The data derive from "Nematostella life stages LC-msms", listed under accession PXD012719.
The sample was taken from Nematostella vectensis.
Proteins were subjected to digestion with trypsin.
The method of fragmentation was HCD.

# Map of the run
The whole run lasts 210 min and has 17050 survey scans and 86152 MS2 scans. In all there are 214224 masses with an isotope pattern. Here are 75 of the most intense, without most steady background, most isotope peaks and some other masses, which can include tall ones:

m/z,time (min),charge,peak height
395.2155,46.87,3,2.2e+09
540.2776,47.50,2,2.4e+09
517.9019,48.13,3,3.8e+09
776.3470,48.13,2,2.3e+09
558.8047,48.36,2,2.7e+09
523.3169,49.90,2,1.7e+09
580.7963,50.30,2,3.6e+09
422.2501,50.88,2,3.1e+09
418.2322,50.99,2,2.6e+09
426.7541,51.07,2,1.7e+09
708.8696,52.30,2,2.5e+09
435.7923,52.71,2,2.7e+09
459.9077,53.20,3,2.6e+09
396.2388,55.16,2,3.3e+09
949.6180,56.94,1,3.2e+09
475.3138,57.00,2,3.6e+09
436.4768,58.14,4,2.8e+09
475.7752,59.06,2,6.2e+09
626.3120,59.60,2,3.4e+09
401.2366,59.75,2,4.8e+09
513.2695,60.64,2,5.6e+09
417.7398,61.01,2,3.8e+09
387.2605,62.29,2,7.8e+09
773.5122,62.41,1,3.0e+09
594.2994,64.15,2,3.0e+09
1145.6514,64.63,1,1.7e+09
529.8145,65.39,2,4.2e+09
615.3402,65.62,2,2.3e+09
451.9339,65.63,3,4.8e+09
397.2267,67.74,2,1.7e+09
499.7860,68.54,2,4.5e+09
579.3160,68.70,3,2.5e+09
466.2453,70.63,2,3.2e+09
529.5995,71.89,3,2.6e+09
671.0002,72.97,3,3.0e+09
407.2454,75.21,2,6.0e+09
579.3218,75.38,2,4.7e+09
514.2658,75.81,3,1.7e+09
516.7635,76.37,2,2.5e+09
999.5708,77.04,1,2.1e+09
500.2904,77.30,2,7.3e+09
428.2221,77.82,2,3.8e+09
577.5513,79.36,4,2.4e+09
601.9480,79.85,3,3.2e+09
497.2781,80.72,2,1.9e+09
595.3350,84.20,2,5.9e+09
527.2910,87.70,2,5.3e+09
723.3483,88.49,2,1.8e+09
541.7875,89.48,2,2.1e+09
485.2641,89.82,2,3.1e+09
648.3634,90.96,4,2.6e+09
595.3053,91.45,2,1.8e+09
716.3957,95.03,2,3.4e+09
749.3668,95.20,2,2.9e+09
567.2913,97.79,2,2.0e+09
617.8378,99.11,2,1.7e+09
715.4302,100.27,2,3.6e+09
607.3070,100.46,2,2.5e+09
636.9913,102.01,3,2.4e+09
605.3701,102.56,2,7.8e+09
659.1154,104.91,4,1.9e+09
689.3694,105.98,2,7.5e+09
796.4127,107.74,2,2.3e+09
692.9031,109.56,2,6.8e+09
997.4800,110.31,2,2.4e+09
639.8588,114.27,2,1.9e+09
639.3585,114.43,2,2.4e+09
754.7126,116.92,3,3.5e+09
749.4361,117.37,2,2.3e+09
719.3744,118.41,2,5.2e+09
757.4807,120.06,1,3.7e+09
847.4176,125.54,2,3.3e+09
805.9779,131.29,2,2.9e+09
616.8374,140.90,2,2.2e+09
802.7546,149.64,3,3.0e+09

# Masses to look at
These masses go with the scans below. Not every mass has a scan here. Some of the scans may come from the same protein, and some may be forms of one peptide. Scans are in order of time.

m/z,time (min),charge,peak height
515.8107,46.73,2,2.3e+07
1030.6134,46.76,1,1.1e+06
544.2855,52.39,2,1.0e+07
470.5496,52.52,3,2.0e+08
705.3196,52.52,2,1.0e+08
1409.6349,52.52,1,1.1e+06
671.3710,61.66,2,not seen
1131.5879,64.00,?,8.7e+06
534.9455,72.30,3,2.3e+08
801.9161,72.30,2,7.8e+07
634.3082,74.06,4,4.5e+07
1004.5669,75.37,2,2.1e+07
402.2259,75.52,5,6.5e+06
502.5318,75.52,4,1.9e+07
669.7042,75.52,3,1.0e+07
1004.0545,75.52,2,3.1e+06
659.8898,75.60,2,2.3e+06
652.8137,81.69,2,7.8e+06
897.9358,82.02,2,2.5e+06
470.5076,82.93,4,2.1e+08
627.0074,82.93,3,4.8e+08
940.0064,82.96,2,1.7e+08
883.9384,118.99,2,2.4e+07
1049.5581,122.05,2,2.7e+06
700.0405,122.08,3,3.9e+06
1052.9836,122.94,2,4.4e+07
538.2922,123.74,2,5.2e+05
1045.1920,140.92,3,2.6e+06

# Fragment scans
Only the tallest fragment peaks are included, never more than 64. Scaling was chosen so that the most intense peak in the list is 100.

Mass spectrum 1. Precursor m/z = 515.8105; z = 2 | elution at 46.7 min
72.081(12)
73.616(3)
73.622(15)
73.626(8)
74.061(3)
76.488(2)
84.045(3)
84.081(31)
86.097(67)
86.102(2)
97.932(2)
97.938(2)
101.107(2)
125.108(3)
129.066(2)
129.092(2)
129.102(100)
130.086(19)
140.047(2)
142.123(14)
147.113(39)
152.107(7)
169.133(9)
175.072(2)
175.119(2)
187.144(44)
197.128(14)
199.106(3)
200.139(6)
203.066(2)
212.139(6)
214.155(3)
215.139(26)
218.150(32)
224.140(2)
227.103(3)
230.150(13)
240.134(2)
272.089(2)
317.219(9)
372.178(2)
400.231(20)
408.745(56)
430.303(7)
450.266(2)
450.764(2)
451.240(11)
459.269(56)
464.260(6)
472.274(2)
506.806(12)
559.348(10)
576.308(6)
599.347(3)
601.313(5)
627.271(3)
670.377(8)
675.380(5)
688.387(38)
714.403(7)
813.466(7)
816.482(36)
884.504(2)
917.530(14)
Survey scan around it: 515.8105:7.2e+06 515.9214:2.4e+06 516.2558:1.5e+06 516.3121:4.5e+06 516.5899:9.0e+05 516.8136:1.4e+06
Interpreted peaks: y1 +K 147.113; y2 +A 218.150; y3 +V 317.219; y4 +I 430.303; y5 +E 559.348; y6 +E 688.387; y7 +K 816.482; y7 2+ 408.745; y8 +T 917.530; y8 2+ 459.269; b2 +LT 215.139; b4 +KE 472.274; b6 +EI 714.403; b7 +V 813.466; b8 +A 884.504; y1-H2O 129.102; y1-NH3 130.086; y2-H2O 200.139; y6-H2O 670.377; y7-NH3 2+ 400.231; y8-H2O 2+ 450.266; b2-H2O 197.128; a2 187.144; precursor-H2O 2+ 506.806; int. TK-H2O 212.139; int. TK 230.150; int. EEI 372.178; imm. V 72.081; imm. T 74.061; imm. E-H2O 84.045; imm. K-NH3 84.081; imm. L/I 86.097; imm. K 101.107; y8-H2O 2+ iso1 450.764
Match: LTKEEIVAK (99%)
From: Uncharacterized protein (NEMVEDRAFT_v1g248130, A7SYQ0)

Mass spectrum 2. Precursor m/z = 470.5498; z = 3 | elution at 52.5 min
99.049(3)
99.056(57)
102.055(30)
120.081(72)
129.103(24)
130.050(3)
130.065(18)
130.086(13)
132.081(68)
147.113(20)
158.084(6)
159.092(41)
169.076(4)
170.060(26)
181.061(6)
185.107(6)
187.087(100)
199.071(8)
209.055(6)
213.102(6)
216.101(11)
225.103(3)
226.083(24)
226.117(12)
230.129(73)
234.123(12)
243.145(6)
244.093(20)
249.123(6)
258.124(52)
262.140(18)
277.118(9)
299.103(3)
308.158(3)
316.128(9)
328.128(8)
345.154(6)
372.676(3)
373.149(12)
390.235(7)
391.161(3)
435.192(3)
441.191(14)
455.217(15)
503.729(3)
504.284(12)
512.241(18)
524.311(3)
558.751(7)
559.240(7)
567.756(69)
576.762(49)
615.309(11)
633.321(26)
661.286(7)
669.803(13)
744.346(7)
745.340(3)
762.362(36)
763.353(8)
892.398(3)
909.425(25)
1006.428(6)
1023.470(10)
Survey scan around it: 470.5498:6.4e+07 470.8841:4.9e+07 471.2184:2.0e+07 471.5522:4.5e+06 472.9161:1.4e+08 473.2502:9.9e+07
Interpreted peaks: y1 +K 147.113; y2 +D 262.140; y3 +K 390.235; y5 +EN 633.321; y6 +E 762.362; y7 +F 909.425; y7 2+ 455.217; y8 +N 1023.470; y8 2+ 512.241; y9 2+ +E 576.762; y10 2+ +W 669.803; b2 +AW 258.124; y1-H2O 129.103; y1-NH3 130.086; y5-H2O 615.309; y5-H2O 2+ 308.158; y6-H2O 744.346; y6-NH3 745.340; y6-H2O 2+ 372.676; y7-NH3 892.398; y8-NH3 2+ 503.729; y9-H2O 2+ 567.756; y10-NH3 2+ 661.286; a2 230.129; int. EN-H2O 226.083; int. NK 243.145; int. EN 244.093; int. FE-CO 249.123; int. FE 277.118; int. WE 316.128; int. ENF-H2O 373.149; int. ENF 391.161; imm. E 102.055; imm. F 120.081; imm. W 159.092
Match: AWENFEENKDK (99%)
From: Uncharacterized protein (NEMVEDRAFT_v1g248130, A7SYQ0)

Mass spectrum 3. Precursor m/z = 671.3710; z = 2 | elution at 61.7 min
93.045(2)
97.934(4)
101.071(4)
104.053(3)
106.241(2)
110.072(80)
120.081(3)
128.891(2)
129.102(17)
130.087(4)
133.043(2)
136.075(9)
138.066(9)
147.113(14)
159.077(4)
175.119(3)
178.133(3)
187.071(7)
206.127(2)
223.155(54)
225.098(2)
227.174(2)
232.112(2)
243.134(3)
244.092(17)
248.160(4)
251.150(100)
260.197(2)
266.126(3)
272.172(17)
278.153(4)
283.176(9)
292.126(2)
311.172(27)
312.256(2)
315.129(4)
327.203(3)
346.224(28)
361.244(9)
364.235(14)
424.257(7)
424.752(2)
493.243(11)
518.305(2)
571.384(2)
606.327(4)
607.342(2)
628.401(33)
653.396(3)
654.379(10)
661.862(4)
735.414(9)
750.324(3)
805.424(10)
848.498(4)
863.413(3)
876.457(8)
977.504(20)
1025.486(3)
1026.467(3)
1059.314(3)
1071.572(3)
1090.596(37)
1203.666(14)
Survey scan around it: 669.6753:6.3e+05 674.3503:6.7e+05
Interpreted peaks: y1 +K 147.113; y2 +M 278.153; y4 +SQ 493.243; y5 +L 606.327; y7 +AQ 805.424; y8 +A 876.457; y9 +T 977.504; y10 +I 1090.596; y11 +L 1203.666; b2 +HL 251.150; b3 +I 364.235; b7 735.414; b8 +L 848.498; b8 2+ 424.752; y1-H2O 129.102; y1-NH3 130.087; b3-H2O 346.224; b5-H2O 518.305; a2 223.155; precursor-H2O 2+ 661.862; int. LI 227.174; imm. Q 101.071; imm. M 104.053; imm. H 110.072
Match: HLITAAQLSQMK isolated at M+1 (99%)
From: Uncharacterized protein (NEMVEDRAFT_v1g174268, A7STU0)

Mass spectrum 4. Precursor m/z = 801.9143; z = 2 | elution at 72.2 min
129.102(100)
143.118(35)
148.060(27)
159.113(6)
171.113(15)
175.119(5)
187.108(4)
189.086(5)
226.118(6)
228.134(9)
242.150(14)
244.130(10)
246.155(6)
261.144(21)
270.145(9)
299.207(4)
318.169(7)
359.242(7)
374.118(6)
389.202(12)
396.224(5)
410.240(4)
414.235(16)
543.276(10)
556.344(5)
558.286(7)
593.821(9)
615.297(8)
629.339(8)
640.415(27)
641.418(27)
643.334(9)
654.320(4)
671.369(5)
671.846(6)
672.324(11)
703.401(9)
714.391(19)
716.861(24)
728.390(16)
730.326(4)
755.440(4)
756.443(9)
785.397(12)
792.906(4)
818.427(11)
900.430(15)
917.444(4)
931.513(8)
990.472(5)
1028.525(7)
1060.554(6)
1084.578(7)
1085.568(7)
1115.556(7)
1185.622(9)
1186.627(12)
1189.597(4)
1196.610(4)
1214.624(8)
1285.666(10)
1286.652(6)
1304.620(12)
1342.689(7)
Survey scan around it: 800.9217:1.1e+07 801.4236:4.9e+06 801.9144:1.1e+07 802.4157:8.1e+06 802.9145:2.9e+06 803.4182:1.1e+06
Interpreted peaks: y1 +E 148.060; y2 +L 261.144; y3 +G 318.169; y4 +A 389.202; y7 +KSV 703.401; y8 +D 818.427; y9 +L 931.513; y10 +E 1060.554; y11 +E 1189.597; y12 +D 1304.620; y13 2+ +K 716.861; b2 +GI 171.113; b3 +K 299.207; b4 +D 414.235; b5 +E 543.276; b6 +E 672.324; b7 +L 785.397; b8 +D 900.430; b9 +K 1028.525; b10 +S 1115.556; b10 2+ 558.286; b11 +V 1214.624; b12 +A 1285.666; b12 2+ 643.334; b13 +G 1342.689; b13 2+ 671.846; b14 2+ +L 728.390; b4-H2O 396.224; b11-H2O 1196.610; a2 143.118; a11 1186.627; precursor-H2O 2+ 792.906; int. SV-CO 159.113; int. SV 187.108; int. VAG 228.134; int. AGL 242.150; int. KD 244.130; int. DEE 374.118
Match: GIKDEELDKSVAGLE (99%)
From: Uncharacterized protein (NEMVEDRAFT_v1g248130, A7SYQ0)

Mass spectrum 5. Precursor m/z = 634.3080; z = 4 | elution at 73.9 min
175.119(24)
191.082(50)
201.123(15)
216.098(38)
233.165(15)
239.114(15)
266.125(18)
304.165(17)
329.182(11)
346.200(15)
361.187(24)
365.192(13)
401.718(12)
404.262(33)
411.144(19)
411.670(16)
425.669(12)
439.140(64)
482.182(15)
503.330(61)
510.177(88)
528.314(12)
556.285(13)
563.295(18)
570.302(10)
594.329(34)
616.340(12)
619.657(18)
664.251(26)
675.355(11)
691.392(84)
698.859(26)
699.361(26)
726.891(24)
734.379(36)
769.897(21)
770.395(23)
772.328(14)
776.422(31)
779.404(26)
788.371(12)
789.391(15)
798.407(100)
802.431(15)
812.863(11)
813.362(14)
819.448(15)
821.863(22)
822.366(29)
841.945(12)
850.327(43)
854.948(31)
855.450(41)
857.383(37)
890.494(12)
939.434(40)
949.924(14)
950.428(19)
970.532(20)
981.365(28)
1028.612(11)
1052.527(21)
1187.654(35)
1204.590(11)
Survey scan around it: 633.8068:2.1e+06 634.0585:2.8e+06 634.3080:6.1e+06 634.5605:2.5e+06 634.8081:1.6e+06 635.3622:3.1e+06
Interpreted peaks: no assignments
Match: unknown

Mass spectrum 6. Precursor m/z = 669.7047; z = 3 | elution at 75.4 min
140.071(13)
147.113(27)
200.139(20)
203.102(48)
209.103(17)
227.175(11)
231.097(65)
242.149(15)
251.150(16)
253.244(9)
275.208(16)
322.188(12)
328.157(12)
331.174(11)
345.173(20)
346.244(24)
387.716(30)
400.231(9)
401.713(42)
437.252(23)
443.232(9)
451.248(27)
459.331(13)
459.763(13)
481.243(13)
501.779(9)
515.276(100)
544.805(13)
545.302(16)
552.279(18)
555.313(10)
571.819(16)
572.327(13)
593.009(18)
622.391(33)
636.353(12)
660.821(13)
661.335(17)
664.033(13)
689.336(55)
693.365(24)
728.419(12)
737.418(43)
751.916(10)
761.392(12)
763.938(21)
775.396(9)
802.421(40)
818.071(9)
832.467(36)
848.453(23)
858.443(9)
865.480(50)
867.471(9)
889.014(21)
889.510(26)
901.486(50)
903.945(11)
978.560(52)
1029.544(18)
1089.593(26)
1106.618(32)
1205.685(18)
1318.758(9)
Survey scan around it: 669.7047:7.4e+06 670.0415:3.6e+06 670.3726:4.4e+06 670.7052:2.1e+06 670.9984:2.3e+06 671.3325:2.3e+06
Interpreted peaks: y1 +K 147.113; y2 +K 275.208; y3 +A 346.244; y4 +L 459.331; y5 +Y 622.391; y6 +D 737.418; y7 +Q 865.480; y8 +L 978.560; y9 +Q 1106.618; y10 +V 1205.685; y12 2+ +HL 728.419; y13 2+ +A 763.938; y14 2+ +H 832.467; y14 3+ 555.313; y15 2+ +I 889.014; y15 3+ 593.009; b2 +TE 231.097; b4 +IH 481.243; b5 +A 552.279; b6 +H 689.336; b6 2+ 345.173; b7 +L 802.421; b7 2+ 401.713; b8 +V 901.486; b8 2+ 451.248; b9 +Q 1029.544; b9 2+ 515.276; b10 2+ +L 571.819; b12 2+ +QD 693.365; y7-NH3 848.453; y9-NH3 1089.593; y9-H2O 2+ 544.805; y9-NH3 2+ 545.302; b15-NH3 2+ 858.443; a2 203.102; precursor-NH3 3+ 664.033; int. AK 200.139; int. HA 209.103; int. QL 242.149; int. IH 251.150; int. IHA 322.188; y15 2+ iso1 889.510
Match: TEIHAHLVQLQDYLAKK (99%)
From: Uncharacterized protein (NEMVEDRAFT_v1g248130, A7SYQ0)

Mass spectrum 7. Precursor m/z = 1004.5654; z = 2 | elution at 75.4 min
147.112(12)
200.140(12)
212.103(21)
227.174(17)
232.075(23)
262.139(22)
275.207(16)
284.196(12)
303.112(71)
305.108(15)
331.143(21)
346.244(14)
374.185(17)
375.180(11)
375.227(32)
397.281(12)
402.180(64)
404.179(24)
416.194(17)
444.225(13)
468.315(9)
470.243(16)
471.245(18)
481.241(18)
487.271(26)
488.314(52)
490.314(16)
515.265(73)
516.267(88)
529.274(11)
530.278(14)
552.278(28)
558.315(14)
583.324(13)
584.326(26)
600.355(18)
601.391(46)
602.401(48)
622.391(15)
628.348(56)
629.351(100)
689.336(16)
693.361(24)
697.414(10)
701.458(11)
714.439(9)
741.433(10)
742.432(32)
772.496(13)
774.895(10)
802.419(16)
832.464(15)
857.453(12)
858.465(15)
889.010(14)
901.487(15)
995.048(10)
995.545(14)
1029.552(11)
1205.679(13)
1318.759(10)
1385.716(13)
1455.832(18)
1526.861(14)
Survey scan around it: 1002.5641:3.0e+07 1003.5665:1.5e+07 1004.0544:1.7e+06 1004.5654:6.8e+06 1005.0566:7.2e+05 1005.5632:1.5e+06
Interpreted peaks: y1 +K 147.112; y2 +K 275.207; y3 +A 346.244; y5 +YL 622.391; y10 1205.679; y11 +L 1318.759; y12 +H 1455.832; y13 +A 1526.861; y14 2+ +H 832.464; y15 2+ +I 889.010; b4 481.241; b5 +A 552.278; b6 +H 689.336; b7 +L 802.419; b8 +V 901.487; b9 +Q 1029.552; b12 +LQD 1385.716; b12 2+ 693.361; b13 2+ +Y 774.895; precursor-H2O 2+ 995.048; precursor-NH3 2+ 995.545
Match: TEIHAHLVQLQDYLAKK isolated at M+1 (90%)
From: Uncharacterized protein (NEMVEDRAFT_v1g248130, A7SYQ0)

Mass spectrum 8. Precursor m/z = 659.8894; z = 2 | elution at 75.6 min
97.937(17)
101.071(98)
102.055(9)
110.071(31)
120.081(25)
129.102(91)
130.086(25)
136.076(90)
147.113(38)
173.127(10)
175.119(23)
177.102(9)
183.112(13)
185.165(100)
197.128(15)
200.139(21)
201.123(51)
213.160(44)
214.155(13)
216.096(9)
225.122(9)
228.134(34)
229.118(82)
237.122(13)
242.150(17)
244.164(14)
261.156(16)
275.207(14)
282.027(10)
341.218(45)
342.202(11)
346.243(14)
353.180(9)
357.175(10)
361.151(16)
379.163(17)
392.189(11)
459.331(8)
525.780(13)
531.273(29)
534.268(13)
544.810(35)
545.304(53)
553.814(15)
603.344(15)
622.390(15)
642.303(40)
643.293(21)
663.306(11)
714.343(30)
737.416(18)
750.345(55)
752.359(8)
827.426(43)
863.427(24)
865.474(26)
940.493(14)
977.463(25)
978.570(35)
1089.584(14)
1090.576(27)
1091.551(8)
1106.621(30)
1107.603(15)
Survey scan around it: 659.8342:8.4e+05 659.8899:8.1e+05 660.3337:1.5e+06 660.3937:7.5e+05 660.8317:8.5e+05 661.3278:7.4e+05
Compared with scan 6, the neutral mass is about 688.33 Da lighter. Shared peaks include that scan's y2, y3, y4, y5, y6, y7, y8 and y9. Moved by the same mass: scan 6's b8 to 213.160 (b2 here), b9 to 341.218 (b3 here).
Interpreted peaks: y1 +K 147.113; y2 +K 275.207; y3 +A 346.243; y4 +L 459.331; y5 +Y 622.390; y6 +D 737.416; y7 +Q 865.474; y8 +L 978.570; y9 +Q 1106.621; y9 2+ 553.814; y10 2+ +V 603.344; b2 +LV 213.160; b3 +Q 341.218; y1-H2O 129.102; y1-NH3 130.086; y9-NH3 1089.584; y9-H2O 2+ 544.810; y9-NH3 2+ 545.304; a2 185.165; int. LQD 357.175; imm. Q 101.071; imm. Y 136.076
Match: LVQLQDYLAKK (99%)
From: Uncharacterized protein (NEMVEDRAFT_v1g248130, A7SYQ0)

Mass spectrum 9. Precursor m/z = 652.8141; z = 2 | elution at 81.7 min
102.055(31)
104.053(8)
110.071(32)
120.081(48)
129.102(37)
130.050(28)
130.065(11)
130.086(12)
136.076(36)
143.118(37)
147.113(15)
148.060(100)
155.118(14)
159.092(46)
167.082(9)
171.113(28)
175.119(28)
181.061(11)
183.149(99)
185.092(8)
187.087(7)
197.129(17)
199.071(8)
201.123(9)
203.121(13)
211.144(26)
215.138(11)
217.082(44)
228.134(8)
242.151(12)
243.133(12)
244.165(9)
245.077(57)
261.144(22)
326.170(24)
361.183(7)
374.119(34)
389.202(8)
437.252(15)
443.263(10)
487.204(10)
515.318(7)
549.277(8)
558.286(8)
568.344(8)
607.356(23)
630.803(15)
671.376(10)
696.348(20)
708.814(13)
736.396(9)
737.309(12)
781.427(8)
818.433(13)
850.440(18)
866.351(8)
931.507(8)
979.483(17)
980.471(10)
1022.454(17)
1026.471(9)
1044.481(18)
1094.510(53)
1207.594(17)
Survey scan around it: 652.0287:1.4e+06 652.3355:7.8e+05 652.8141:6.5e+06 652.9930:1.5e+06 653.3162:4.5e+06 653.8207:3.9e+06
Against scan 4, this peptide measures about 298.20 Da lighter. Shared peaks include scan 4's y1, y2, y4 and y9. Shifted by that mass: scan 4's b5 to 245.077 (b2 here), b6 to 374.119 (b3 here), b7 to 487.204 (b4 here), b13 to 1044.481 (b10 here).
Interpreted peaks: y1 +E 148.060; y2 +L 261.144; y4 +AG 389.202; y9 931.507; b2 +DE 245.077; b3 +E 374.119; b4 +L 487.204; b10 1044.481; y1-H2O 130.050; y2-H2O 243.133; b10-H2O 1026.471; a2 217.082; int. VAG 228.134; int. AGL 242.151; imm. E 102.055
Match: DEELDKSVAGLE (99%)
From: Uncharacterized protein (NEMVEDRAFT_v1g248130, A7SYQ0)

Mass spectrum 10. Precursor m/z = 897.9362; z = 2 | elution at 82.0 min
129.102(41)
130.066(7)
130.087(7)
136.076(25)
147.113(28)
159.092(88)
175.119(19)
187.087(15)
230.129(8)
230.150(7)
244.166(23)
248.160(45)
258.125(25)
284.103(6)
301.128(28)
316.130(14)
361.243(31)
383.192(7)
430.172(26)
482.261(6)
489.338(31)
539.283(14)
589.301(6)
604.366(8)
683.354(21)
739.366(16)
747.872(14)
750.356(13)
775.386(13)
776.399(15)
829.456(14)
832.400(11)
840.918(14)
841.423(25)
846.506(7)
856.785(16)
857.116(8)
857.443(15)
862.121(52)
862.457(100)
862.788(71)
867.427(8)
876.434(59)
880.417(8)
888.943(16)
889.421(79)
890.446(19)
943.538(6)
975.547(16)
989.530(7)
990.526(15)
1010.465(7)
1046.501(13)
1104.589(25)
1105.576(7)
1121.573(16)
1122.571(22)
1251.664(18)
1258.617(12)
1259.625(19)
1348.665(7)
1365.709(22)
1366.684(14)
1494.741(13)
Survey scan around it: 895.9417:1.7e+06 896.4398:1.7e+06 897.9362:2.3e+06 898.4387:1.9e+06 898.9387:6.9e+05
Interpreted peaks: y1 +K 147.113; y2 +T 248.160; y3 +L 361.243; y4 +K 489.338; y5 +D 604.366; y7 +NK 846.506; y8 +E 975.547; y9 +E 1104.589; y10 +F 1251.664; y11 +N 1365.709; y11 2+ 683.354; y12 +E 1494.741; y12 2+ 747.872; y13 2+ +W 840.918; b2 +[Carbamyl]-AW 301.128; b3 +E 430.172; y1-H2O 129.102; y1-NH3 130.087; y2-H2O 230.150; y11-NH3 1348.665; y12-NH3 2+ 739.366; y13-NH3 2+ 832.400; precursor-NH3 2+ 889.421; int. WE 316.130; imm. W 159.092; y13 2+ iso1 841.423
Match: [Carbamyl]-AWENFEENKDKLTK (75%); alternatively other (25%)
From: Uncharacterized protein (NEMVEDRAFT_v1g248130, A7SYQ0), if the peptide is right

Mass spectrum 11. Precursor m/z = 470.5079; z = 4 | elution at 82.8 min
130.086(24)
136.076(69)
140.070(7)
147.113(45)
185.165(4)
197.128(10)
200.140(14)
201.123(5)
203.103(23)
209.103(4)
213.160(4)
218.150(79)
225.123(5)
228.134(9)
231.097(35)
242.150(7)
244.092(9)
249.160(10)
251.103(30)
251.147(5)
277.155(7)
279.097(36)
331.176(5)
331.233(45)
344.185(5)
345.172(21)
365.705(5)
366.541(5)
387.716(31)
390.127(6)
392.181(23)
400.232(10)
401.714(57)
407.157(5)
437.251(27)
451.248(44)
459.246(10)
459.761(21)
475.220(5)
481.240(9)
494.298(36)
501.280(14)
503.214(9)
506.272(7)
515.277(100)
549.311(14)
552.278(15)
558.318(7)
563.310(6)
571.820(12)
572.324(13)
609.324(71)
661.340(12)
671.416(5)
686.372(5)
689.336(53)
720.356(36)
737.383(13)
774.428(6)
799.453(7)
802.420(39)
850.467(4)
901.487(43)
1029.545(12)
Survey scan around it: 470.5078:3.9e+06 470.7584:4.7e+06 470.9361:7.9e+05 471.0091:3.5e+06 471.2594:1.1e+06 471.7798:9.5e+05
Against scan 6, the neutral mass is about 128.09 Da lighter. Shared peaks include scan 6's b7, b7 2+, b8, b8 2+, b9, b9 2+, b10 2+ and y1. Moved by the same mass: that scan's y3 to 218.150 (y2 here), y4 to 331.233 (y3 here), y5 to 494.298 (y4 here), y6 to 609.324 (y5 here), y7 to 737.383 (y6 here).
Interpreted peaks: y1 +K 147.113; y2 +A 218.150; y3 +L 331.233; y4 +Y 494.298; y5 +D 609.324; y6 +Q 737.383; y7 +L 850.467; b2 +TE 231.097; b3 +I 344.185; b4 +H 481.240; b5 +A 552.278; b6 +H 689.336; b6 2+ 345.172; b7 +L 802.420; b7 2+ 401.714; b8 +V 901.487; b8 2+ 451.248; b9 +Q 1029.545; b9 2+ 515.277; b10 2+ +L 571.820; y1-NH3 130.086; y2-H2O 200.140; y2-NH3 201.123; y6-NH3 720.356; b9-H2O 2+ 506.272; b10-NH3 2+ 563.310; a2 203.103; a6 661.340; a7 774.428; int. LV-CO 185.165; int. HA 209.103; int. LV 213.160; int. VQ 228.134; int. QL 242.150; int. QD 244.092; int. YL-CO 249.160; int. DY-CO 251.103; int. YL 277.155; int. DY 279.097; int. DYL 392.181; int. QDY 407.157; int. IHAH 459.246; imm. Y 136.076; b10 2+ iso1 572.324
Match: TEIHAHLVQLQDYLAK (99%)
From: Uncharacterized protein (NEMVEDRAFT_v1g248130, A7SYQ0)

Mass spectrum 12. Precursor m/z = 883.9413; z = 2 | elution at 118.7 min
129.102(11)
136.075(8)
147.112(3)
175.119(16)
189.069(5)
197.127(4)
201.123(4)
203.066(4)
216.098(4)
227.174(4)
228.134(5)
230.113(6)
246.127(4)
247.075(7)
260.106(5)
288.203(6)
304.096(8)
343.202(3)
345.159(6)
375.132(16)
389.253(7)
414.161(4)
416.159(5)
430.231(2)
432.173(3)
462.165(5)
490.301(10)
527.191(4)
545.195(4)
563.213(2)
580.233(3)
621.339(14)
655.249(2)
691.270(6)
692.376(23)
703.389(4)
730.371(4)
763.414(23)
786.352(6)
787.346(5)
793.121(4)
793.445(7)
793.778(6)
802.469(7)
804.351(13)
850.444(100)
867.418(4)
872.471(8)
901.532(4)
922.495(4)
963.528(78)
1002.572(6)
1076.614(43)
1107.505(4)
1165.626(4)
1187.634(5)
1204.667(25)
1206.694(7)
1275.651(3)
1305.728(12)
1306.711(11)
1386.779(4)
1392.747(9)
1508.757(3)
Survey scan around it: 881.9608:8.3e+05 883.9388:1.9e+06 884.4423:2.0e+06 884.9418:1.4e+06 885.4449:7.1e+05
Interpreted peaks: y1 +R 175.119; y2 +I 288.203; y3 +T 389.253; y4 +T 490.301; y5 +M 621.339; y6 +A 692.376; y7 +A 763.414; y8 +S 850.444; y9 +I 963.528; y10 +L 1076.614; y11 +Q 1204.667; y12 +T 1305.728; y13 +S 1392.747; b3 +AGM 260.106; b4 +D 375.132; b5 +S 462.165; b6 +T 563.213; b7 +Q 691.270; b8 +L 804.351; y11-NH3 1187.634; b8-H2O 786.352; int. GM 189.069; int. IS 201.123; int. DS 203.066; int. LI 227.174; int. TQ 230.113; int. MD 247.075; int. GMD 304.096; int. STQL 430.231; int. DSTQ 432.173
Match: AGMDSTQLISAAMTTIR (99%)
From: Ubiquinone biosynthesis protein (NEMVEDRAFT_v1g193777, A7SUS2)

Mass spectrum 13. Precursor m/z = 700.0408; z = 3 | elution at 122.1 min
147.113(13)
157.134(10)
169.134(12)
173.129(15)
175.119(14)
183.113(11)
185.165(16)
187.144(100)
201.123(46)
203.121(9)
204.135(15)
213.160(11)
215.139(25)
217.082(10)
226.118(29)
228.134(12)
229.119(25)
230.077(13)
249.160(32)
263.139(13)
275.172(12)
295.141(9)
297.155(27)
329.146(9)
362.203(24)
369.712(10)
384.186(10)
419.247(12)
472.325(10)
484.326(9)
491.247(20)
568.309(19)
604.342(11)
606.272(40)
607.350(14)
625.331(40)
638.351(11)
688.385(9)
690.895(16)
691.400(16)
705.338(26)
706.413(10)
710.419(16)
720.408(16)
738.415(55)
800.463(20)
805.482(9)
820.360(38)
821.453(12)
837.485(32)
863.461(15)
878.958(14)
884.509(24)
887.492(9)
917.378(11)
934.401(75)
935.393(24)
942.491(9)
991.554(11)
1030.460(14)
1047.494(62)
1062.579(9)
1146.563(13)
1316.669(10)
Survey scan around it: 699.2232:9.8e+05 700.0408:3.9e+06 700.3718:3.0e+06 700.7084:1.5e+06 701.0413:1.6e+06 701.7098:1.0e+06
Interpreted peaks: y1 +K 147.113; y2 +G 204.135; y3 +A 275.172; y4 +S 362.203; y5 +E 491.247; y6 +D 606.272; y7 +V 705.338; y8 +D 820.360; y10 +LN 1047.494; y11 +V 1146.563; y13 +GL 1316.669; y19 2+ 942.491; b2 +TI 215.139; y9-NH3 917.378; y10-NH3 1030.460; b9-H2O 821.453; a2 187.144; int. PQA 297.155; int. NDV 329.146; int. PQAS 384.186; int. PQASAL 568.309
Match: TIPQASALGLVLNDVDESAGK (99%)
From: Uncharacterized protein (NEMVEDRAFT_v1g52028, A7T1G6)

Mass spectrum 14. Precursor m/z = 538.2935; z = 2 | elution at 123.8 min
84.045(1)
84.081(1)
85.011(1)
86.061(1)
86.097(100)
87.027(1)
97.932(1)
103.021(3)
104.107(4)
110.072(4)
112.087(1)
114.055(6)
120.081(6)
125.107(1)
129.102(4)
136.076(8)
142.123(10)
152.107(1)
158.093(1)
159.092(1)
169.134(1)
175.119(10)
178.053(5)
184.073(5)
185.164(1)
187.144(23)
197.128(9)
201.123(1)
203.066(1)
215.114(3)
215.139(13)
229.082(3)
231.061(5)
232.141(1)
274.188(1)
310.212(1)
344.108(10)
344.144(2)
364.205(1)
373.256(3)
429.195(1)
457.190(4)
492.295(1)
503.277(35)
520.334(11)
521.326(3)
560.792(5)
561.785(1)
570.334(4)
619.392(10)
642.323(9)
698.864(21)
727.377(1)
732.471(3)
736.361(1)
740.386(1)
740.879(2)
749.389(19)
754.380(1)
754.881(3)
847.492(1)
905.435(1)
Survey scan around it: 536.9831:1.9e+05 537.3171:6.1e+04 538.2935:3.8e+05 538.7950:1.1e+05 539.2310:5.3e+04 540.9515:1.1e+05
Interpreted peaks: y1 +R 175.119; y2 +V 274.188; y3 +V 373.256; y5 +VF 619.392; y6 +L 732.471; b1 +[Acetyl]-A 114.055; b2 +D 229.082; b3 +D 344.108; b4 +L 457.190; y1-NH3 158.093; a1 86.061; a4 429.195; int. DD-CO 203.066; int. DD 231.061; int. DDL 344.144; imm. L/I 86.097; imm. R-NH3 112.087; imm. F 120.081
Match: [Acetyl]-ADDLVFVVR (99%)
From: Uncharacterized protein (NEMVEDRAFT_v1g174268, A7STU0)

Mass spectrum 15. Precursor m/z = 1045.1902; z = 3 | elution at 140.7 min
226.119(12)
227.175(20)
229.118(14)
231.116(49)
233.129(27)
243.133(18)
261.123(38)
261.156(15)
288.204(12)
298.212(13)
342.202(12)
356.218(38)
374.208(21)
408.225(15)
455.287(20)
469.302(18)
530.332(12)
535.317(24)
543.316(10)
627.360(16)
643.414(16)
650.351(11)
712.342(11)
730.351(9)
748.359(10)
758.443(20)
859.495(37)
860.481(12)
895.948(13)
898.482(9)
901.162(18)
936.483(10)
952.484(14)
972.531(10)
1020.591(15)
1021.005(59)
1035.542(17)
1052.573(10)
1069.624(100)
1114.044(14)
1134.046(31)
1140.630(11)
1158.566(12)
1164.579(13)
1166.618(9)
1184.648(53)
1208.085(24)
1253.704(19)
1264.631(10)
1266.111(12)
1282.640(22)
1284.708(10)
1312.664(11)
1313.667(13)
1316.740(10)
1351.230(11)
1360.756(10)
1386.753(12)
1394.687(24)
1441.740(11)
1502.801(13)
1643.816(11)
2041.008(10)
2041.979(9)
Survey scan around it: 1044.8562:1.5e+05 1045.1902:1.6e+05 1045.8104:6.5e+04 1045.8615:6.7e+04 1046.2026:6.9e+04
Interpreted peaks: y5 543.316; y18 2041.008; y18 2+ 1021.005; y19 2+ +W 1114.044; y20 2+ +T 1164.579; y21 2+ +S 1208.085; y22 2+ +I 1264.631; y24 2+ +PY 1394.687; b2 +MV 231.116; y9-H2O 936.483
Match: MVIPYISTWPQAMQLMMRPENAPDALK isolated at M+2 (90%)
From: Ubiquinone biosynthesis protein (NEMVEDRAFT_v1g193777, A7SUS2)

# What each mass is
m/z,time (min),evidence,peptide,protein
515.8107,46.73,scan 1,LTKEEIVAK,Uncharacterized protein (A7SYQ0)
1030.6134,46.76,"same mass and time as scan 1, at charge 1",LTKEEIVAK,Uncharacterized protein (A7SYQ0)
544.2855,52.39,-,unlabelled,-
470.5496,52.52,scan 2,AWENFEENKDK,Uncharacterized protein (A7SYQ0)
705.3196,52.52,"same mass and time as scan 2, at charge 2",AWENFEENKDK,Uncharacterized protein (A7SYQ0)
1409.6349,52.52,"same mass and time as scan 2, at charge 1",AWENFEENKDK,Uncharacterized protein (A7SYQ0)
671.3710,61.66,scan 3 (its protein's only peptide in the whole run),HLITAAQLSQMK isolated at M+1,Uncharacterized protein (A7STU0) (rests on one peptide)
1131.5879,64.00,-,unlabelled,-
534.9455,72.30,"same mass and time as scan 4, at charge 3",GIKDEELDKSVAGLE,Uncharacterized protein (A7SYQ0)
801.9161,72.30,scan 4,GIKDEELDKSVAGLE,Uncharacterized protein (A7SYQ0)
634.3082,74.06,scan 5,unlabelled,-
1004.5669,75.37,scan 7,TEIHAHLVQLQDYLAKK isolated at M+1,Uncharacterized protein (A7SYQ0)
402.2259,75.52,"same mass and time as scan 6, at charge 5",TEIHAHLVQLQDYLAKK,Uncharacterized protein (A7SYQ0)
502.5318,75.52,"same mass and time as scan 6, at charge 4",TEIHAHLVQLQDYLAKK,Uncharacterized protein (A7SYQ0)
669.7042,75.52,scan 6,TEIHAHLVQLQDYLAKK,Uncharacterized protein (A7SYQ0)
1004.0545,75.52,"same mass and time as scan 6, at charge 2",TEIHAHLVQLQDYLAKK,Uncharacterized protein (A7SYQ0)
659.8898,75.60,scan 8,LVQLQDYLAKK,Uncharacterized protein (A7SYQ0)
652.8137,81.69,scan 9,DEELDKSVAGLE,Uncharacterized protein (A7SYQ0)
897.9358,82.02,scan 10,[Carbamyl]-AWENFEENKDKLTK (uncertain),"Uncharacterized protein (A7SYQ0), if the peptide is right"
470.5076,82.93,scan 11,TEIHAHLVQLQDYLAK,Uncharacterized protein (A7SYQ0)
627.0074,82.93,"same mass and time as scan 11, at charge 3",TEIHAHLVQLQDYLAK,Uncharacterized protein (A7SYQ0)
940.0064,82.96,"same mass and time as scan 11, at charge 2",TEIHAHLVQLQDYLAK,Uncharacterized protein (A7SYQ0)
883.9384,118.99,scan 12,AGMDSTQLISAAMTTIR,Ubiquinone biosynthesis protein (A7SUS2)
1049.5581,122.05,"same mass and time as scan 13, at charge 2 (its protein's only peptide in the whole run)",TIPQASALGLVLNDVDESAGK,Uncharacterized protein (A7T1G6) (rests on one peptide)
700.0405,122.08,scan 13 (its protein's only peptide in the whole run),TIPQASALGLVLNDVDESAGK,Uncharacterized protein (A7T1G6) (rests on one peptide)
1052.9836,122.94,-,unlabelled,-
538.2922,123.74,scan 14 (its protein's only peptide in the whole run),[Acetyl]-ADDLVFVVR,Uncharacterized protein (A7STU0) (rests on one peptide)
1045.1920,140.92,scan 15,MVIPYISTWPQAMQLMMRPENAPDALK isolated at M+2,Ubiquinone biosynthesis protein (A7SUS2)

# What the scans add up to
- Scans 1, 2, 4, 6, 7, 8, 9 and 11: 7 peptides of Uncharacterized protein (NEMVEDRAFT_v1g248130, A7SYQ0). These scans cover residues 115-134 and 151-182 of its 182 residues. Scan 10 may belong here too.
- Scans 3 and 14: 2 peptides of Uncharacterized protein (NEMVEDRAFT_v1g174268, A7STU0). These scans cover residues 2-10 and 229-240 of its 332 residues.
- Scans 12 and 15: 2 peptides of Ubiquinone biosynthesis protein (NEMVEDRAFT_v1g193777, A7SUS2). These scans cover residues 180-206 and 281-297 of its 307 residues.